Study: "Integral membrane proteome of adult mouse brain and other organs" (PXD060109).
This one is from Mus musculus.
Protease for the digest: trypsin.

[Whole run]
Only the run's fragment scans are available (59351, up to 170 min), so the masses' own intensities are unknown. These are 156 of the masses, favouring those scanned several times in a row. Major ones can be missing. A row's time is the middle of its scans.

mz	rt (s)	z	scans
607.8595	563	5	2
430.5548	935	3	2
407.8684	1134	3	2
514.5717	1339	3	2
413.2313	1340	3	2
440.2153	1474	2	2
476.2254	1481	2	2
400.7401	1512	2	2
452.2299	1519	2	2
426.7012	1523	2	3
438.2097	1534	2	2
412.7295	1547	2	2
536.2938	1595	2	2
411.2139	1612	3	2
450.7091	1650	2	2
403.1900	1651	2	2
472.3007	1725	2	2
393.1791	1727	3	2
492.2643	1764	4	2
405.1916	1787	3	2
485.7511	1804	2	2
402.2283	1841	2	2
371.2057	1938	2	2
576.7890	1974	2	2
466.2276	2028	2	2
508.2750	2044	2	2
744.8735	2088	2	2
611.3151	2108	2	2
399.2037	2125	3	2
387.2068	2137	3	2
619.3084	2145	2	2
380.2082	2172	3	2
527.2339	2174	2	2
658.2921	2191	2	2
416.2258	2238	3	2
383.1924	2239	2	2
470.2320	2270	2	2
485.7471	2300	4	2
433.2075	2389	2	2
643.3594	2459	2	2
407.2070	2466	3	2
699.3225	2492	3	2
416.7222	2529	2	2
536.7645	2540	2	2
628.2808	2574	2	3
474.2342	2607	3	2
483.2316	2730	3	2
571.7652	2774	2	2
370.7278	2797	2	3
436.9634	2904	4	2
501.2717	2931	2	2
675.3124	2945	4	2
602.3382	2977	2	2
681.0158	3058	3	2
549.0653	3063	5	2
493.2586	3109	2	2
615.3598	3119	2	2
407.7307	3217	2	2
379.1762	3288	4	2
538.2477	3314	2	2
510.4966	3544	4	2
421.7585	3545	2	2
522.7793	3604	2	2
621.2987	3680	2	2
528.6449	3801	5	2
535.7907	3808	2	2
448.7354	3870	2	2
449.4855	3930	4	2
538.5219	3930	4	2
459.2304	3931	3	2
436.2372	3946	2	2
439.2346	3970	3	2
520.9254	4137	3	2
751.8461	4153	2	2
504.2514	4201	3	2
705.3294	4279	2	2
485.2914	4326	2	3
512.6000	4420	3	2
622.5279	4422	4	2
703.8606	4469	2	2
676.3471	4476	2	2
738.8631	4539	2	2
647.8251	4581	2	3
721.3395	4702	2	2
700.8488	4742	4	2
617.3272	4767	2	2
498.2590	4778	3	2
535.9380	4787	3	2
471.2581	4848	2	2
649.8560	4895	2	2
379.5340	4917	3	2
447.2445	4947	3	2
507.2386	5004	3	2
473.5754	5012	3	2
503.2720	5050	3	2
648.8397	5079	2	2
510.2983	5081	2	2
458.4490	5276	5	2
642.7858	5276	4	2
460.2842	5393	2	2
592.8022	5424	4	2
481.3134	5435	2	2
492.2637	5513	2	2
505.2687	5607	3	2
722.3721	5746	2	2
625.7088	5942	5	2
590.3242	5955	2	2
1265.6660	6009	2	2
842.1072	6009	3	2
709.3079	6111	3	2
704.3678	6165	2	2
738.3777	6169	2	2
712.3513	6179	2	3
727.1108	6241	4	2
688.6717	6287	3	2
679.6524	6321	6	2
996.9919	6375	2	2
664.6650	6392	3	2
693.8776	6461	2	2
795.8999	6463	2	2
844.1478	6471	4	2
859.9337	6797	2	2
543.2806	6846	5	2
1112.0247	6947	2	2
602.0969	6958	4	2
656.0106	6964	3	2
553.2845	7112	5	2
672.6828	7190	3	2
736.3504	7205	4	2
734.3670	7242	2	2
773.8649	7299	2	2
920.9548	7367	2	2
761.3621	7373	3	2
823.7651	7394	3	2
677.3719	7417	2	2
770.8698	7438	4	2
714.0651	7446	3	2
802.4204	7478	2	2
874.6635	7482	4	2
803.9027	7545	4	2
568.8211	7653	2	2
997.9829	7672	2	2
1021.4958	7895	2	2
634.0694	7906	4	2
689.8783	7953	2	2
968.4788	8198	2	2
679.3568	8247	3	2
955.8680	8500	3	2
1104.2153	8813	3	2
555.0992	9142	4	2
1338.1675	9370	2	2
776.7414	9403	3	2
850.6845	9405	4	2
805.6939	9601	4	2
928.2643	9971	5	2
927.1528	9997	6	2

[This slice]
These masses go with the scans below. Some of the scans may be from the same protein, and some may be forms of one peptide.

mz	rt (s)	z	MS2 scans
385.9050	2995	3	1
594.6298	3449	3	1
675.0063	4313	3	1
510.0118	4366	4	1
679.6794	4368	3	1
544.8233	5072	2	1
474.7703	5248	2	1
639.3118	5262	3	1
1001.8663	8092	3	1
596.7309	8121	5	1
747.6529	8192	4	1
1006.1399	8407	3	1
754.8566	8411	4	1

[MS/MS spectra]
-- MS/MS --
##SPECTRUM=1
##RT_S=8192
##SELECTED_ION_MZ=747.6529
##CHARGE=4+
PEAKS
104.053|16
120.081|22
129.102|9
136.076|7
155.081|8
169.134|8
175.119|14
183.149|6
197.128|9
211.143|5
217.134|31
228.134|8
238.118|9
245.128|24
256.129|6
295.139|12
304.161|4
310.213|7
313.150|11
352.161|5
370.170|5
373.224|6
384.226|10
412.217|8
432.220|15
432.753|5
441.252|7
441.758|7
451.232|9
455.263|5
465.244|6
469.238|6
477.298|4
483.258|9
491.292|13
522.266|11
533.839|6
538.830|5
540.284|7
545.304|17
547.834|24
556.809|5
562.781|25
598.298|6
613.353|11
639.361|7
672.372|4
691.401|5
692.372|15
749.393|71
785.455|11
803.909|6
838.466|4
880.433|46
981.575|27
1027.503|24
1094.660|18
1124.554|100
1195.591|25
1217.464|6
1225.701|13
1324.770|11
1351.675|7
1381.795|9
Interpreted peaks: y1 +R = 175.119, y2 +E = 304.161, y3 +Q = 432.220, y4 +I = 545.304, y5 +F = 692.372, y6 +G = 749.393, y7 +M = 880.433, y8 +F = 1027.503, y9 +P = 1124.554, y9++ = 562.781, y10 +A = 1195.591, y10++ = 598.298, y12 +GV = 1351.675, y15++ +PGT = 803.909, b2 +LP = 211.143, b7 = 785.455, b8++ +P = 441.758, b9 +V = 981.575, b9++ = 491.292, b10 +I = 1094.660, b10++ = 547.834, b11 +M = 1225.701, b11++ = 613.353, b12 +V = 1324.770, b13 +G = 1381.795, b13++ = 691.401, b7-H2O++ = 384.226, b8-H2O++ = 432.753, b10-H2O++ = 538.830, b17-H2O++ = 838.466, a2 = 183.149, internal-GP = 155.081, internal-PV-CO = 169.134, internal-PV = 197.128, internal-PF-CO = 217.134, internal-GVA = 228.134, internal-PGT-H2O = 238.118, internal-PF = 245.128, internal-PGT = 256.129, internal-PVI = 310.213, internal-GPGT = 313.150, internal-PFK = 373.224, internal-PGTGV = 412.217, internal-PVIM = 441.252, internal-PGTGVA = 483.258, internal-PFKPTT = 672.372, Imm-M = 104.053, Imm-F = 120.081
ID: LPFKPTTPVIMVGPGTGVAPFMGFIQER, very strong, 99%

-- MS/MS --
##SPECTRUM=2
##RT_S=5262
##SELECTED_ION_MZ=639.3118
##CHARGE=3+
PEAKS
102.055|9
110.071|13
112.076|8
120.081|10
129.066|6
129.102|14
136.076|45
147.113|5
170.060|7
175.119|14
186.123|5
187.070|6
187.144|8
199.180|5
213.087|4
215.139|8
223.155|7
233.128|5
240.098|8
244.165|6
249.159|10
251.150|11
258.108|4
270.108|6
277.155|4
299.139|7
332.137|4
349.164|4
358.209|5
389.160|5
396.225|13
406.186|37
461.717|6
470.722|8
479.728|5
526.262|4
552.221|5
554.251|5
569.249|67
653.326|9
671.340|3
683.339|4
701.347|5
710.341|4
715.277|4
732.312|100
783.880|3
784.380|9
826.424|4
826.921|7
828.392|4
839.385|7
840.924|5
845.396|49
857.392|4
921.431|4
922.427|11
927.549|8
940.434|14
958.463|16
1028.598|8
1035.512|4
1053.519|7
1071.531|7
Interpreted peaks: y1 +R = 175.119, y2 +C[+71.0371] = 349.164, y3 +G = 406.186, y4 +Y = 569.249, y5 +Y = 732.312, y6 +L = 845.396, b2 +EQ = 258.108, b6 = 671.340, b8 +GE = 857.392, b9++ +T = 479.728, b10 +L = 1071.531, b14++ = 784.380, y2-NH3 = 332.137, y3-NH3 = 389.160, y4-NH3 = 552.221, y5-NH3 = 715.277, b2-H2O = 240.098, b5-H2O = 554.251, b6-H2O = 653.326, b7-H2O = 710.341, b8-H2O = 839.385, b9-H2O = 940.434, b9-H2O++ = 470.722, b10-H2O = 1053.519, a1 = 102.055, prec++ = 958.463, internal-GK = 186.123, internal-GE = 187.070, internal-TL-CO = 187.144, internal-TL = 215.139, internal-LY-CO = 249.159, internal-LY = 277.155, Imm-Y = 136.076
ID: EQGKEVGETLLYYGC[+71.0371]R, strong, 90%

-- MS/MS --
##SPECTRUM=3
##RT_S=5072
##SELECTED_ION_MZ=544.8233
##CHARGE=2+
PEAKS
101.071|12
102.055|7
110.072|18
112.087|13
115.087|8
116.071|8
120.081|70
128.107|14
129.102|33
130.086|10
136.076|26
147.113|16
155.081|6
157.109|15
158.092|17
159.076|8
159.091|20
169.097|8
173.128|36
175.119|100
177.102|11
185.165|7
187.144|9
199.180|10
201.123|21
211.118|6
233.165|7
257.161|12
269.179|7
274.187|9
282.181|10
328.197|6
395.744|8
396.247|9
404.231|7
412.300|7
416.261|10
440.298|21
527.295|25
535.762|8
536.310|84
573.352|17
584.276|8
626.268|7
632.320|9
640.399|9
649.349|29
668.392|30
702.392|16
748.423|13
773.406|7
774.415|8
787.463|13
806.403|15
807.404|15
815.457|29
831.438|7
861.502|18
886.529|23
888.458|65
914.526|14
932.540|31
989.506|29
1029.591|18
Interpreted peaks: y1 +R = 175.119, y2 +V = 274.187, y5 +PMF = 649.349, y6 +V = 748.423, y7 +L = 861.502, y8 +A = 932.540, b4 = 440.298, b5++ +P = 269.179, b6 +M = 668.392, b7 +F = 815.457, b8 +V = 914.526, y1-H2O = 157.109, y1-NH3 = 158.092, y2-NH3 = 257.161, y3-NH3 = 404.231, y5-NH3 = 632.320, b2-NH3 = 211.118, a4 = 412.300, a6 = 640.399, a7 = 787.463, a8 = 886.529, prec-NH3++ = 536.310, Imm-R-NH3 = 112.087, Imm-F = 120.081
ID: RALVPMFVR, very strong, 99%
Likely co-fragmented peptide: VTGEEWLVR/2 at m/z 544.79, with b2 = 201.123, y4 = 573.352, y5 = 702.392, y6 = 831.438, y7 = 888.458, y8 = 989.506

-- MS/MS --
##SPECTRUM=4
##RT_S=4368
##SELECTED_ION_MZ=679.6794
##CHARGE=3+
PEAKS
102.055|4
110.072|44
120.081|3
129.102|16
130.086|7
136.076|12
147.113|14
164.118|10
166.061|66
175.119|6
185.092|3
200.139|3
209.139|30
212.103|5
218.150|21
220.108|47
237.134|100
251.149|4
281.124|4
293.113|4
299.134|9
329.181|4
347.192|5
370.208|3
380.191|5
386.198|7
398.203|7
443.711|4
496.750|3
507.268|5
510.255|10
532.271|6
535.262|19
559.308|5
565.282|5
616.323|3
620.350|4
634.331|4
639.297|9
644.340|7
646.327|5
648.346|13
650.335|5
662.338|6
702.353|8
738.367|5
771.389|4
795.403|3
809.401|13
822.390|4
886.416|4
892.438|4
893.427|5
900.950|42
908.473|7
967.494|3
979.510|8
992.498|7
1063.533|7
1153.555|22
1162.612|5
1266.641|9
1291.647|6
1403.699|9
Interpreted peaks: y1 +K = 147.113, y2 +A = 218.150, y3 +E = 347.192, y4 +Y = 510.255, y5 +E = 639.297, y6 +V = 738.367, y7 +A = 809.401, y8 +V = 908.473, y9 +A = 979.510, y10 +C[+71.0371] = 1153.555, y11 +I = 1266.641, y12 +H = 1403.699, y12++ = 702.353, y14++ +SV = 795.403, y16++ +PN = 900.950, b2 +VH = 237.134, b5 +PNS = 535.262, b6 +V = 634.331, b7 +H = 771.389, b7++ = 386.198, b10++ +IC[+71.0371]A = 565.282, b12++ +VA = 650.335, y1-H2O = 129.102, y1-NH3 = 130.086, y2-H2O = 200.139, y3-H2O = 329.181, y16-NH3++ = 892.438, b6-H2O = 616.323, a2 = 209.139, a5 = 507.268, internal-PN = 212.103, internal-HI = 251.149, internal-PNS-H2O = 281.124, internal-EY = 293.113, internal-PNS = 299.134, internal-PNSV = 398.203, internal-PNSVHI = 648.346, Imm-E = 102.055, Imm-H = 110.072, Imm-Y = 136.076
ID: VHPNSVHIC[+71.0371]AVAVEYEAK, strong, 90%

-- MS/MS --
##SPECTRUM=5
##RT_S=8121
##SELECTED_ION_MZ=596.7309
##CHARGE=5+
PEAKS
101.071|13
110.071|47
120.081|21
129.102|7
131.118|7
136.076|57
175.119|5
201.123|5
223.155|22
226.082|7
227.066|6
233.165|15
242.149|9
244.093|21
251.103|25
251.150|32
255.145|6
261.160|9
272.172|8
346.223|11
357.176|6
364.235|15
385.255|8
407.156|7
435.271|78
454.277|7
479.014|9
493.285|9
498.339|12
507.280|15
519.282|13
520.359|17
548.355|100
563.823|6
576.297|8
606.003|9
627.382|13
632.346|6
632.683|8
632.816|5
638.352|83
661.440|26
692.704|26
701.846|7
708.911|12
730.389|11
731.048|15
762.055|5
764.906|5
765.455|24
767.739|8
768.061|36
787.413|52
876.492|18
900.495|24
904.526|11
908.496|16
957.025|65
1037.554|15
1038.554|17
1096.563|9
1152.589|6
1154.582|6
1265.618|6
Interpreted peaks: y1 +R = 175.119, y2 +P = 272.172, y3 +L = 385.255, y4 +L = 498.339, y5 +E = 627.382, y6 +C[+57.0215] = 787.413, y7 +L = 900.495, y8 +H = 1037.554, y8++ = 519.282, y9 +D = 1152.589, y12++ +PPI = 730.389, y15++ +SLR = 908.496, y15+++ = 606.003, y16++ +P = 957.025, y16+++ = 638.352, y17++ +Y = 1038.554, y17+++ = 692.704, y18+++ +D = 731.048, b2 +HI = 251.150, b3 +L = 364.235, b4 +A = 435.271, b5 +I = 548.355, b6 +L = 661.440, b8 +QD = 904.526, y2-NH3 = 255.145, b3-H2O = 346.223, a2 = 223.155, a5 = 520.359, internal-SL = 201.123, internal-LQ = 242.149, internal-QD = 244.093, internal-LQD = 357.176, internal-QDY = 407.156, internal-PSLR = 454.277, Imm-Q = 101.071, Imm-H = 110.071, Imm-Y = 136.076
ID: HILAILQDYPSLRPPIDHLC[+57.0215]ELLPR, very strong, 99%

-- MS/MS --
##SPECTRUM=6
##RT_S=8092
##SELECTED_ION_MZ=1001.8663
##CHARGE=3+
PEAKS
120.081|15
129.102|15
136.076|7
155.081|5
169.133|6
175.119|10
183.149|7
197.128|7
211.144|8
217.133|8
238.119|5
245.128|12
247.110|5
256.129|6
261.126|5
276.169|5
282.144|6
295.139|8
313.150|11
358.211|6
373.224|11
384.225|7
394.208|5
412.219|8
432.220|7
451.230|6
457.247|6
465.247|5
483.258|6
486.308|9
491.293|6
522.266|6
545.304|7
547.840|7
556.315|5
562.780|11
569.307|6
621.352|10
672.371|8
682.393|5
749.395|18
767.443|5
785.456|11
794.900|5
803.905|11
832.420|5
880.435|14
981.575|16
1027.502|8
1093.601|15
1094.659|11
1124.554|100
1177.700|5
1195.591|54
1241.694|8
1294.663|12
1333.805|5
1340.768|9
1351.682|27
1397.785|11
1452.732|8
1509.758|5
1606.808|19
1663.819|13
Relative to scan 1, the neutral mass is about 15.99 Da heavier. The peaks in common include that scan's y6, y7, y8, y9, y9++, y10, y12 and y15++. Shifted by that mass, divided by the ion's charge: that scan's b11 to 1241.694, b11++ to 621.352, b12 to 1340.768, b13 to 1397.785.
Interpreted peaks: y1 +R = 175.119, y3 +QE = 432.220, y4 +I = 545.304, y6 +GF = 749.395, y7 +M = 880.435, y8 +F = 1027.502, y9 +P = 1124.554, y9++ = 562.780, y10 +A = 1195.591, y11 +V = 1294.663, y12 +G = 1351.682, y13 +T = 1452.732, y14 +G = 1509.758, y15 +P = 1606.808, y15++ = 803.905, y16 +G = 1663.819, y16++ = 832.420, b2 +LP = 211.144, b3 +F = 358.211, b4 +K = 486.308, b7 +PTT = 785.456, b9 +PV = 981.575, b9++ = 491.293, b10 +I = 1094.659, b10++ = 547.840, b11 +M[+15.9949] = 1241.694, b11++ = 621.352, b12 +V = 1340.768, b13 +G = 1397.785, y15-H2O++ = 794.900, b7-H2O = 767.443, b7-H2O++ = 384.225, b11-CH4SO = 1177.700, a2 = 183.149, internal-GP = 155.081, internal-PV-CO = 169.133, internal-PV = 197.128, internal-PF-CO = 217.133, internal-PGT-H2O = 238.119, internal-PF = 245.128, internal-M[+15.9949]V = 247.110, internal-PGT = 256.129, internal-IM[+15.9949] = 261.126, internal-FK = 276.169, internal-GPGT = 313.150, internal-PFK = 373.224, internal-PGTGV = 412.219, internal-PVIM[+15.9949] = 457.247, internal-PGTGVA = 483.258, internal-PVIM[+15.9949]V = 556.315, internal-PFKPTT = 672.371, Imm-F = 120.081
ID: LPFKPTTPVIM[+15.9949]VGPGTGVAPFMGFIQER, very strong, 99%

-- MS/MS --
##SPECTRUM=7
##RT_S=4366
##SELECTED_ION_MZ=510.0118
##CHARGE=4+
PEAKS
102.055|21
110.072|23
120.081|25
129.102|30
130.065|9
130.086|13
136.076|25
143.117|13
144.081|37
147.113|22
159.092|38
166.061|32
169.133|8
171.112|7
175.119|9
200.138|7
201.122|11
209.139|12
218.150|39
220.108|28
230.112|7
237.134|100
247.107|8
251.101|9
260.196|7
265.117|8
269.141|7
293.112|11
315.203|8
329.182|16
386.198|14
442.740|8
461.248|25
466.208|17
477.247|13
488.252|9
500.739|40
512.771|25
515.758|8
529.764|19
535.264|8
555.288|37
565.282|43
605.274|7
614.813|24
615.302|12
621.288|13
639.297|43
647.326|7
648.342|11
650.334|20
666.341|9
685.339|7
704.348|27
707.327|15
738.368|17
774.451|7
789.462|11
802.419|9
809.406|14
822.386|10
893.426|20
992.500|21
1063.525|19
Same neutral mass as scan 4, in a different charge state and at about the same time. Recurring here: scan 4's b7++, b10++, b12++, y1, y2, y5, y6 and y7.
Interpreted peaks: y1 +K = 147.113, y2 +A = 218.150, y5 +EYE = 639.297, y6 +V = 738.368, y7 +A = 809.406, b2 +VH = 237.134, b5 +PNS = 535.264, b7++ +VH = 386.198, b8++ +I = 442.740, b9++ +C[+71.0371] = 529.764, b10++ +A = 565.282, b11++ +V = 614.813, b12++ +A = 650.334, y1-H2O = 129.102, y1-NH3 = 130.086, y2-H2O = 200.138, y2-NH3 = 201.122, y3-H2O = 329.182, y5-H2O = 621.288, a2 = 209.139, internal-AV-CO = 143.117, internal-AV = 171.112, internal-EY-CO = 265.117, internal-EY = 293.112, internal-PNSVHI = 648.342, Imm-E = 102.055, Imm-H = 110.072, Imm-Y = 136.076
ID: VHPNSVHIC[+71.0371]AVAVEYEAK, strong, 90%

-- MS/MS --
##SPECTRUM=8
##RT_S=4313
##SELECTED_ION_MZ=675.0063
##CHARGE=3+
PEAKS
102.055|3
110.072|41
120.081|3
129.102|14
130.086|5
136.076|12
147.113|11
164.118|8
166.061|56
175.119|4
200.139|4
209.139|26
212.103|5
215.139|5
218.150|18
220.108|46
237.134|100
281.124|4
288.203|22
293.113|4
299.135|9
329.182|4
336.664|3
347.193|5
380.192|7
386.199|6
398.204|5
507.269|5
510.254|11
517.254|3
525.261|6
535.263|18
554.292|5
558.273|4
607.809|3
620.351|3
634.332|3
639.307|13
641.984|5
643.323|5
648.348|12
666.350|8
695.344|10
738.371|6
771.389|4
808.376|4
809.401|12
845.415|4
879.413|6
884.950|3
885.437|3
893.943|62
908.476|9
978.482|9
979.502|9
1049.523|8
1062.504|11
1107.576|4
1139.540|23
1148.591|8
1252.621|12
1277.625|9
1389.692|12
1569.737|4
Compared with scan 4, this peptide measures about 14.02 Da lighter. Recurring here: scan 4's y1, y2, y3, y4, y6, y7, y8 and y9. Moved by the same mass, divided by the ion's charge: scan 4's b10++ to 558.273, b12++ to 643.323, y10 to 1139.540, y11 to 1252.621, y12 to 1389.692.
Interpreted peaks: y1 +K = 147.113, y2 +A = 218.150, y3 +E = 347.193, y4 +Y = 510.254, y6 +VE = 738.371, y7 +A = 809.401, y8 +V = 908.476, y9 +A = 979.502, y10 +C[+57.0215] = 1139.540, y11 +I = 1252.621, y12 +H = 1389.692, y12++ = 695.344, y15++ +NSV = 845.415, y16++ +P = 893.943, y17+++ +H = 641.984, b2 +VH = 237.134, b5 +PNS = 535.263, b6 +V = 634.332, b7 +H = 771.389, b7++ = 386.199, b10++ +IC[+57.0215]A = 558.273, b11++ +V = 607.809, b12++ +A = 643.323, y1-H2O = 129.102, y1-NH3 = 130.086, y2-H2O = 200.139, y3-H2O = 329.182, y16-NH3++ = 885.437, b5-H2O = 517.254, a2 = 209.139, a5 = 507.269, internal-PN = 212.103, internal-PNS-H2O = 281.124, internal-EY = 293.113, internal-PNS = 299.135, internal-PNSV = 398.204, internal-PNSVHI = 648.348, Imm-E = 102.055, Imm-H = 110.072, Imm-Y = 136.076
ID: VHPNSVHIC[+57.0215]AVAVEYEAK, very strong, 99%

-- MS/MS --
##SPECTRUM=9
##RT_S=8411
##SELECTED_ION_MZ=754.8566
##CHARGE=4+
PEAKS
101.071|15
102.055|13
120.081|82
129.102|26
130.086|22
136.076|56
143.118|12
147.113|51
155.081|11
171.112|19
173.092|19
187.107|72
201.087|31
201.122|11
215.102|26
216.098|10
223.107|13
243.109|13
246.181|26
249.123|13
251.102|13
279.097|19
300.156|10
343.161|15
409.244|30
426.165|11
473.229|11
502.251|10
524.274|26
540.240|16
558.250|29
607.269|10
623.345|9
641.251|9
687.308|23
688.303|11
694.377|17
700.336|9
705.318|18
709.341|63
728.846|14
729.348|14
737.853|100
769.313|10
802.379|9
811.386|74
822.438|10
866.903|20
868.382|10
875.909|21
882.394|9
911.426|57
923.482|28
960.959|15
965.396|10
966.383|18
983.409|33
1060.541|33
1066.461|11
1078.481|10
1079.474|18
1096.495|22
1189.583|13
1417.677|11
Interpreted peaks: y1 +K = 147.113, y2 +V = 246.181, y3 +Y = 409.244, y4 +D = 524.274, y5 +V = 623.345, y6 +A = 694.377, y7 +Q = 822.438, y8 +T = 923.482, y9 +H = 1060.541, y10 +E = 1189.583, y12 +PM = 1417.677, y12++ = 709.341, y12+++ = 473.229, y13++ +G = 737.853, y14++ +F = 811.386, y15++ +E = 875.909, y16++ +A = 911.426, y17++ +V = 960.959, b2 +DV = 215.102, b3 +Q = 343.161, b5 +NT = 558.250, b6 +F = 705.318, b7 +Y = 868.382, b8 +D = 983.409, b9 +I = 1096.495, y1-H2O = 129.102, y1-NH3 = 130.086, y12-H2O++ = 700.336, y13-H2O++ = 728.846, y14-H2O++ = 802.379, y15-H2O++ = 866.903, b5-H2O = 540.240, b6-H2O = 687.308, b8-H2O = 965.396, b8-NH3 = 966.383, b9-H2O = 1078.481, b9-NH3 = 1079.474, a2 = 187.107, internal-VA-CO = 143.118, internal-GP = 155.081, internal-VA = 171.112, internal-AE-CO = 173.092, internal-AE = 201.087, internal-NT = 216.098, internal-QN = 243.109, internal-TF = 249.123, internal-YD-CO = 251.102, internal-YD = 279.097, internal-VAE = 300.156, internal-FYD = 426.165, Imm-Q = 101.071, Imm-E = 102.055, Imm-F = 120.081, Imm-Y = 136.076, y13-H2O++ iso1 = 729.348
ID: DVQNTFYDIVAEFGPMEHTQAVDYVK, very strong, 99%

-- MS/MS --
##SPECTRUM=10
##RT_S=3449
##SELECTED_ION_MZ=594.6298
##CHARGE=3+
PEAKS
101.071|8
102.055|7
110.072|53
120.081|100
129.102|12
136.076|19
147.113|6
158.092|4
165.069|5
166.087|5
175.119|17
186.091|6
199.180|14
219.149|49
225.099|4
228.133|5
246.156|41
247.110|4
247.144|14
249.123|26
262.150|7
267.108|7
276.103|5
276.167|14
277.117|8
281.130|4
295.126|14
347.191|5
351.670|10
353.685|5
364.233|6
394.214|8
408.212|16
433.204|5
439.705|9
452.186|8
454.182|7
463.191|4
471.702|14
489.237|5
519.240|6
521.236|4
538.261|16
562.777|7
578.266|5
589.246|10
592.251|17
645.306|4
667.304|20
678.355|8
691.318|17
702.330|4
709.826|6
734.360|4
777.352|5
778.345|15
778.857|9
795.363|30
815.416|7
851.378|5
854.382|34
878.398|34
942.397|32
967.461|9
Interpreted peaks: y1 +R = 175.119, y2 +A = 246.156, y5 +C[+71.0371]GD = 592.251, y6 +V = 691.318, y7 +Y = 854.382, y8 +I = 967.461, y12++ = 645.306, y13++ +E = 709.826, y14+++ +H = 519.240, b3 +LIH = 364.233, b4++ +E = 247.144, b7 +GGA = 678.355, b8 +H = 815.416, b8++ = 408.212, y1-NH3 = 158.092, a2 = 199.180, Imm-E = 102.055, Imm-H = 110.072, Imm-Y = 136.076
ID: LIHEGGAHIYVC[+71.0371]GDAR, weak, 60% or none of these, weak, 40%

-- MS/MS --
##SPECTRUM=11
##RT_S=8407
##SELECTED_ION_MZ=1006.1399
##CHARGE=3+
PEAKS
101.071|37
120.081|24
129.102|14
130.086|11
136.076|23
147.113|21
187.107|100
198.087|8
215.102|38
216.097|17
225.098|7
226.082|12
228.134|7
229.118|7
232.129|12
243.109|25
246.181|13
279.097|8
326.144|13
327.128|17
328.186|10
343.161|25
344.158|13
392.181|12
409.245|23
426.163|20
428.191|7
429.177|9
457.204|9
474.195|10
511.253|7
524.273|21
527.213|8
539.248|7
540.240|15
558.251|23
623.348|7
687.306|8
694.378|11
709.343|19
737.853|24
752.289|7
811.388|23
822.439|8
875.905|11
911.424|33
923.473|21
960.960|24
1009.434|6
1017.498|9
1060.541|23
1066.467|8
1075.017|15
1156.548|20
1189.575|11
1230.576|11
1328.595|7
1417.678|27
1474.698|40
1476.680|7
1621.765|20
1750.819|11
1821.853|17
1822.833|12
Same neutral mass as scan 9, at another charge and at about the same time. Shared peaks include scan 9's y10, y12, y12++, y13++, y14++, y15++, y16++ and y17++.
Interpreted peaks: y1 +K = 147.113, y2 +V = 246.181, y3 +Y = 409.245, y4 +D = 524.273, y6 +AV = 694.378, y7 +Q = 822.439, y9 +HT = 1060.541, y10 +E = 1189.575, y12 +PM = 1417.678, y12++ = 709.343, y13 +G = 1474.698, y13++ = 737.853, y14 +F = 1621.765, y14++ = 811.388, y15 +E = 1750.819, y15++ = 875.905, y16 +A = 1821.853, y16++ = 911.424, y17++ +V = 960.960, y18++ +I = 1017.498, y19++ +D = 1075.017, y20++ +Y = 1156.548, b2 +DV = 215.102, b3 +Q = 343.161, b4 +N = 457.204, b5 +T = 558.251, y1-H2O = 129.102, y1-NH3 = 130.086, b5-H2O = 540.240, b6-H2O = 687.306, a2 = 187.107, internal-NT-H2O = 198.087, internal-NT = 216.097, internal-VQ = 228.134, internal-DI = 229.118, internal-QN = 243.109, internal-YD = 279.097, internal-QNT-H2O = 326.144, internal-DIV = 328.186, internal-QNT = 344.158, internal-YDI = 392.181, internal-FYD = 426.163, internal-TFYD = 527.213, internal-FYDI = 539.248, Imm-Q = 101.071, Imm-F = 120.081, Imm-Y = 136.076
ID: DVQNTFYDIVAEFGPMEHTQAVDYVK, very strong, 99%

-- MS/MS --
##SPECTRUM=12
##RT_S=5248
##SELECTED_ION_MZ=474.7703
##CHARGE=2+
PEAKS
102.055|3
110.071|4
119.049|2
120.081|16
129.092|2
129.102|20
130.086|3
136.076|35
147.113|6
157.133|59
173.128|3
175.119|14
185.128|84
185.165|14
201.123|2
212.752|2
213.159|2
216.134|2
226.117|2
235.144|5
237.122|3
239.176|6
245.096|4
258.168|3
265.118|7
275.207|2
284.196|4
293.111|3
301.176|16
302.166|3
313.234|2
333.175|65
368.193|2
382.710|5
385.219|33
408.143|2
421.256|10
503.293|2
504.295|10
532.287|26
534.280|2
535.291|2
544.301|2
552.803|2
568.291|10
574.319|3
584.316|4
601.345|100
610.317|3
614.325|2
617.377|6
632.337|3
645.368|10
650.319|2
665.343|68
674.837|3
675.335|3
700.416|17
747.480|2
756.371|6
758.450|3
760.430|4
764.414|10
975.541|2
Interpreted peaks: y1 +R = 175.119, y3 +FV = 421.256, y4 +M[+15.9949] = 568.291, y5 +P = 665.343, y5++ = 333.175, y6 +V = 764.414, y6++ = 382.710, b2 +AL = 185.128, b3 +V = 284.196, y4-CH4SO = 504.295, y5-CH4SO = 601.345, y5-CH4SO++ = 301.176, y6-CH4SO = 700.416, a2 = 157.133, internal-LV-CO = 185.165, internal-LV = 213.159, internal-PM[+15.9949] = 245.096, Imm-F = 120.081
ID: ALVPM[+15.9949]FVR, very strong, 99%

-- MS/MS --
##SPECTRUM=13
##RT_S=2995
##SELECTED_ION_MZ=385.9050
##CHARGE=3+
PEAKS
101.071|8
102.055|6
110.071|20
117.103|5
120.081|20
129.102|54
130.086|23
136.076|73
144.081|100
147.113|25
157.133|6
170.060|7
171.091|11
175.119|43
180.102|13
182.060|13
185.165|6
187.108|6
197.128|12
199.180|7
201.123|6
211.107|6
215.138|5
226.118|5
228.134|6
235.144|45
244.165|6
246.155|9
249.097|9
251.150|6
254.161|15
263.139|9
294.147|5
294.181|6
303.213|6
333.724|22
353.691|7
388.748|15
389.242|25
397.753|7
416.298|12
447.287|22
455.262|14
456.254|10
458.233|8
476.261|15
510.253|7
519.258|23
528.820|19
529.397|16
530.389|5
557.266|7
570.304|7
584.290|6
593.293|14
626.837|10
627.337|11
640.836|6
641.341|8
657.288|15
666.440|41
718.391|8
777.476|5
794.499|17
Interpreted peaks: y1 +R = 175.119, y2 +K = 303.213, y3 +L = 416.298, y5 +HL = 666.440, y5++ = 333.724, y6 +Q = 794.499, y6++ = 397.753, y7++ +V = 447.287, y8++ +Y = 528.820, b2 +VY = 263.139, y6-NH3 = 777.476, y6-NH3++ = 389.242, a2 = 235.144, Imm-Q = 101.071, Imm-H = 110.071, Imm-Y = 136.076
ID: VYVQHLLKR, very strong, 99%

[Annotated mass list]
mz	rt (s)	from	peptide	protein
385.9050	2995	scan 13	VYVQHLLKR	Por
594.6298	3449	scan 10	LIHEGGAHIYVC[+71.0371]GDAR (uncertain)	Por, if the peptide is right
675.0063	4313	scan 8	VHPNSVHIC[+57.0215]AVAVEYEAK	Por
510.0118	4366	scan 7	VHPNSVHIC[+71.0371]AVAVEYEAK	Por
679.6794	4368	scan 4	VHPNSVHIC[+71.0371]AVAVEYEAK	Por
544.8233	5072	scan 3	RALVPMFVR	Por
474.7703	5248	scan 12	ALVPM[+15.9949]FVR	Por
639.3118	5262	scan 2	EQGKEVGETLLYYGC[+71.0371]R	Por
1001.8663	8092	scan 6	LPFKPTTPVIM[+15.9949]VGPGTGVAPFMGFIQER	Por
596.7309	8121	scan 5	HILAILQDYPSLRPPIDHLC[+57.0215]ELLPR	Por
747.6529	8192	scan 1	LPFKPTTPVIMVGPGTGVAPFMGFIQER	Por
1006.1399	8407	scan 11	DVQNTFYDIVAEFGPMEHTQAVDYVK	Por
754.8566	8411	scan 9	DVQNTFYDIVAEFGPMEHTQAVDYVK	Por

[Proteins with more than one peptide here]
- Scans 1, 2, 3, 4, 5, 6, 7, 8, 9, 11, 12 and 13: 8 peptides of NADPH--cytochrome P450 reductase (Por, P37040). These scans cover residues 426-450, 464-481, 506-514, 520-547, 552-567, 603-611 and 639-664 of its 678 residues. Scan 10 may belong here too.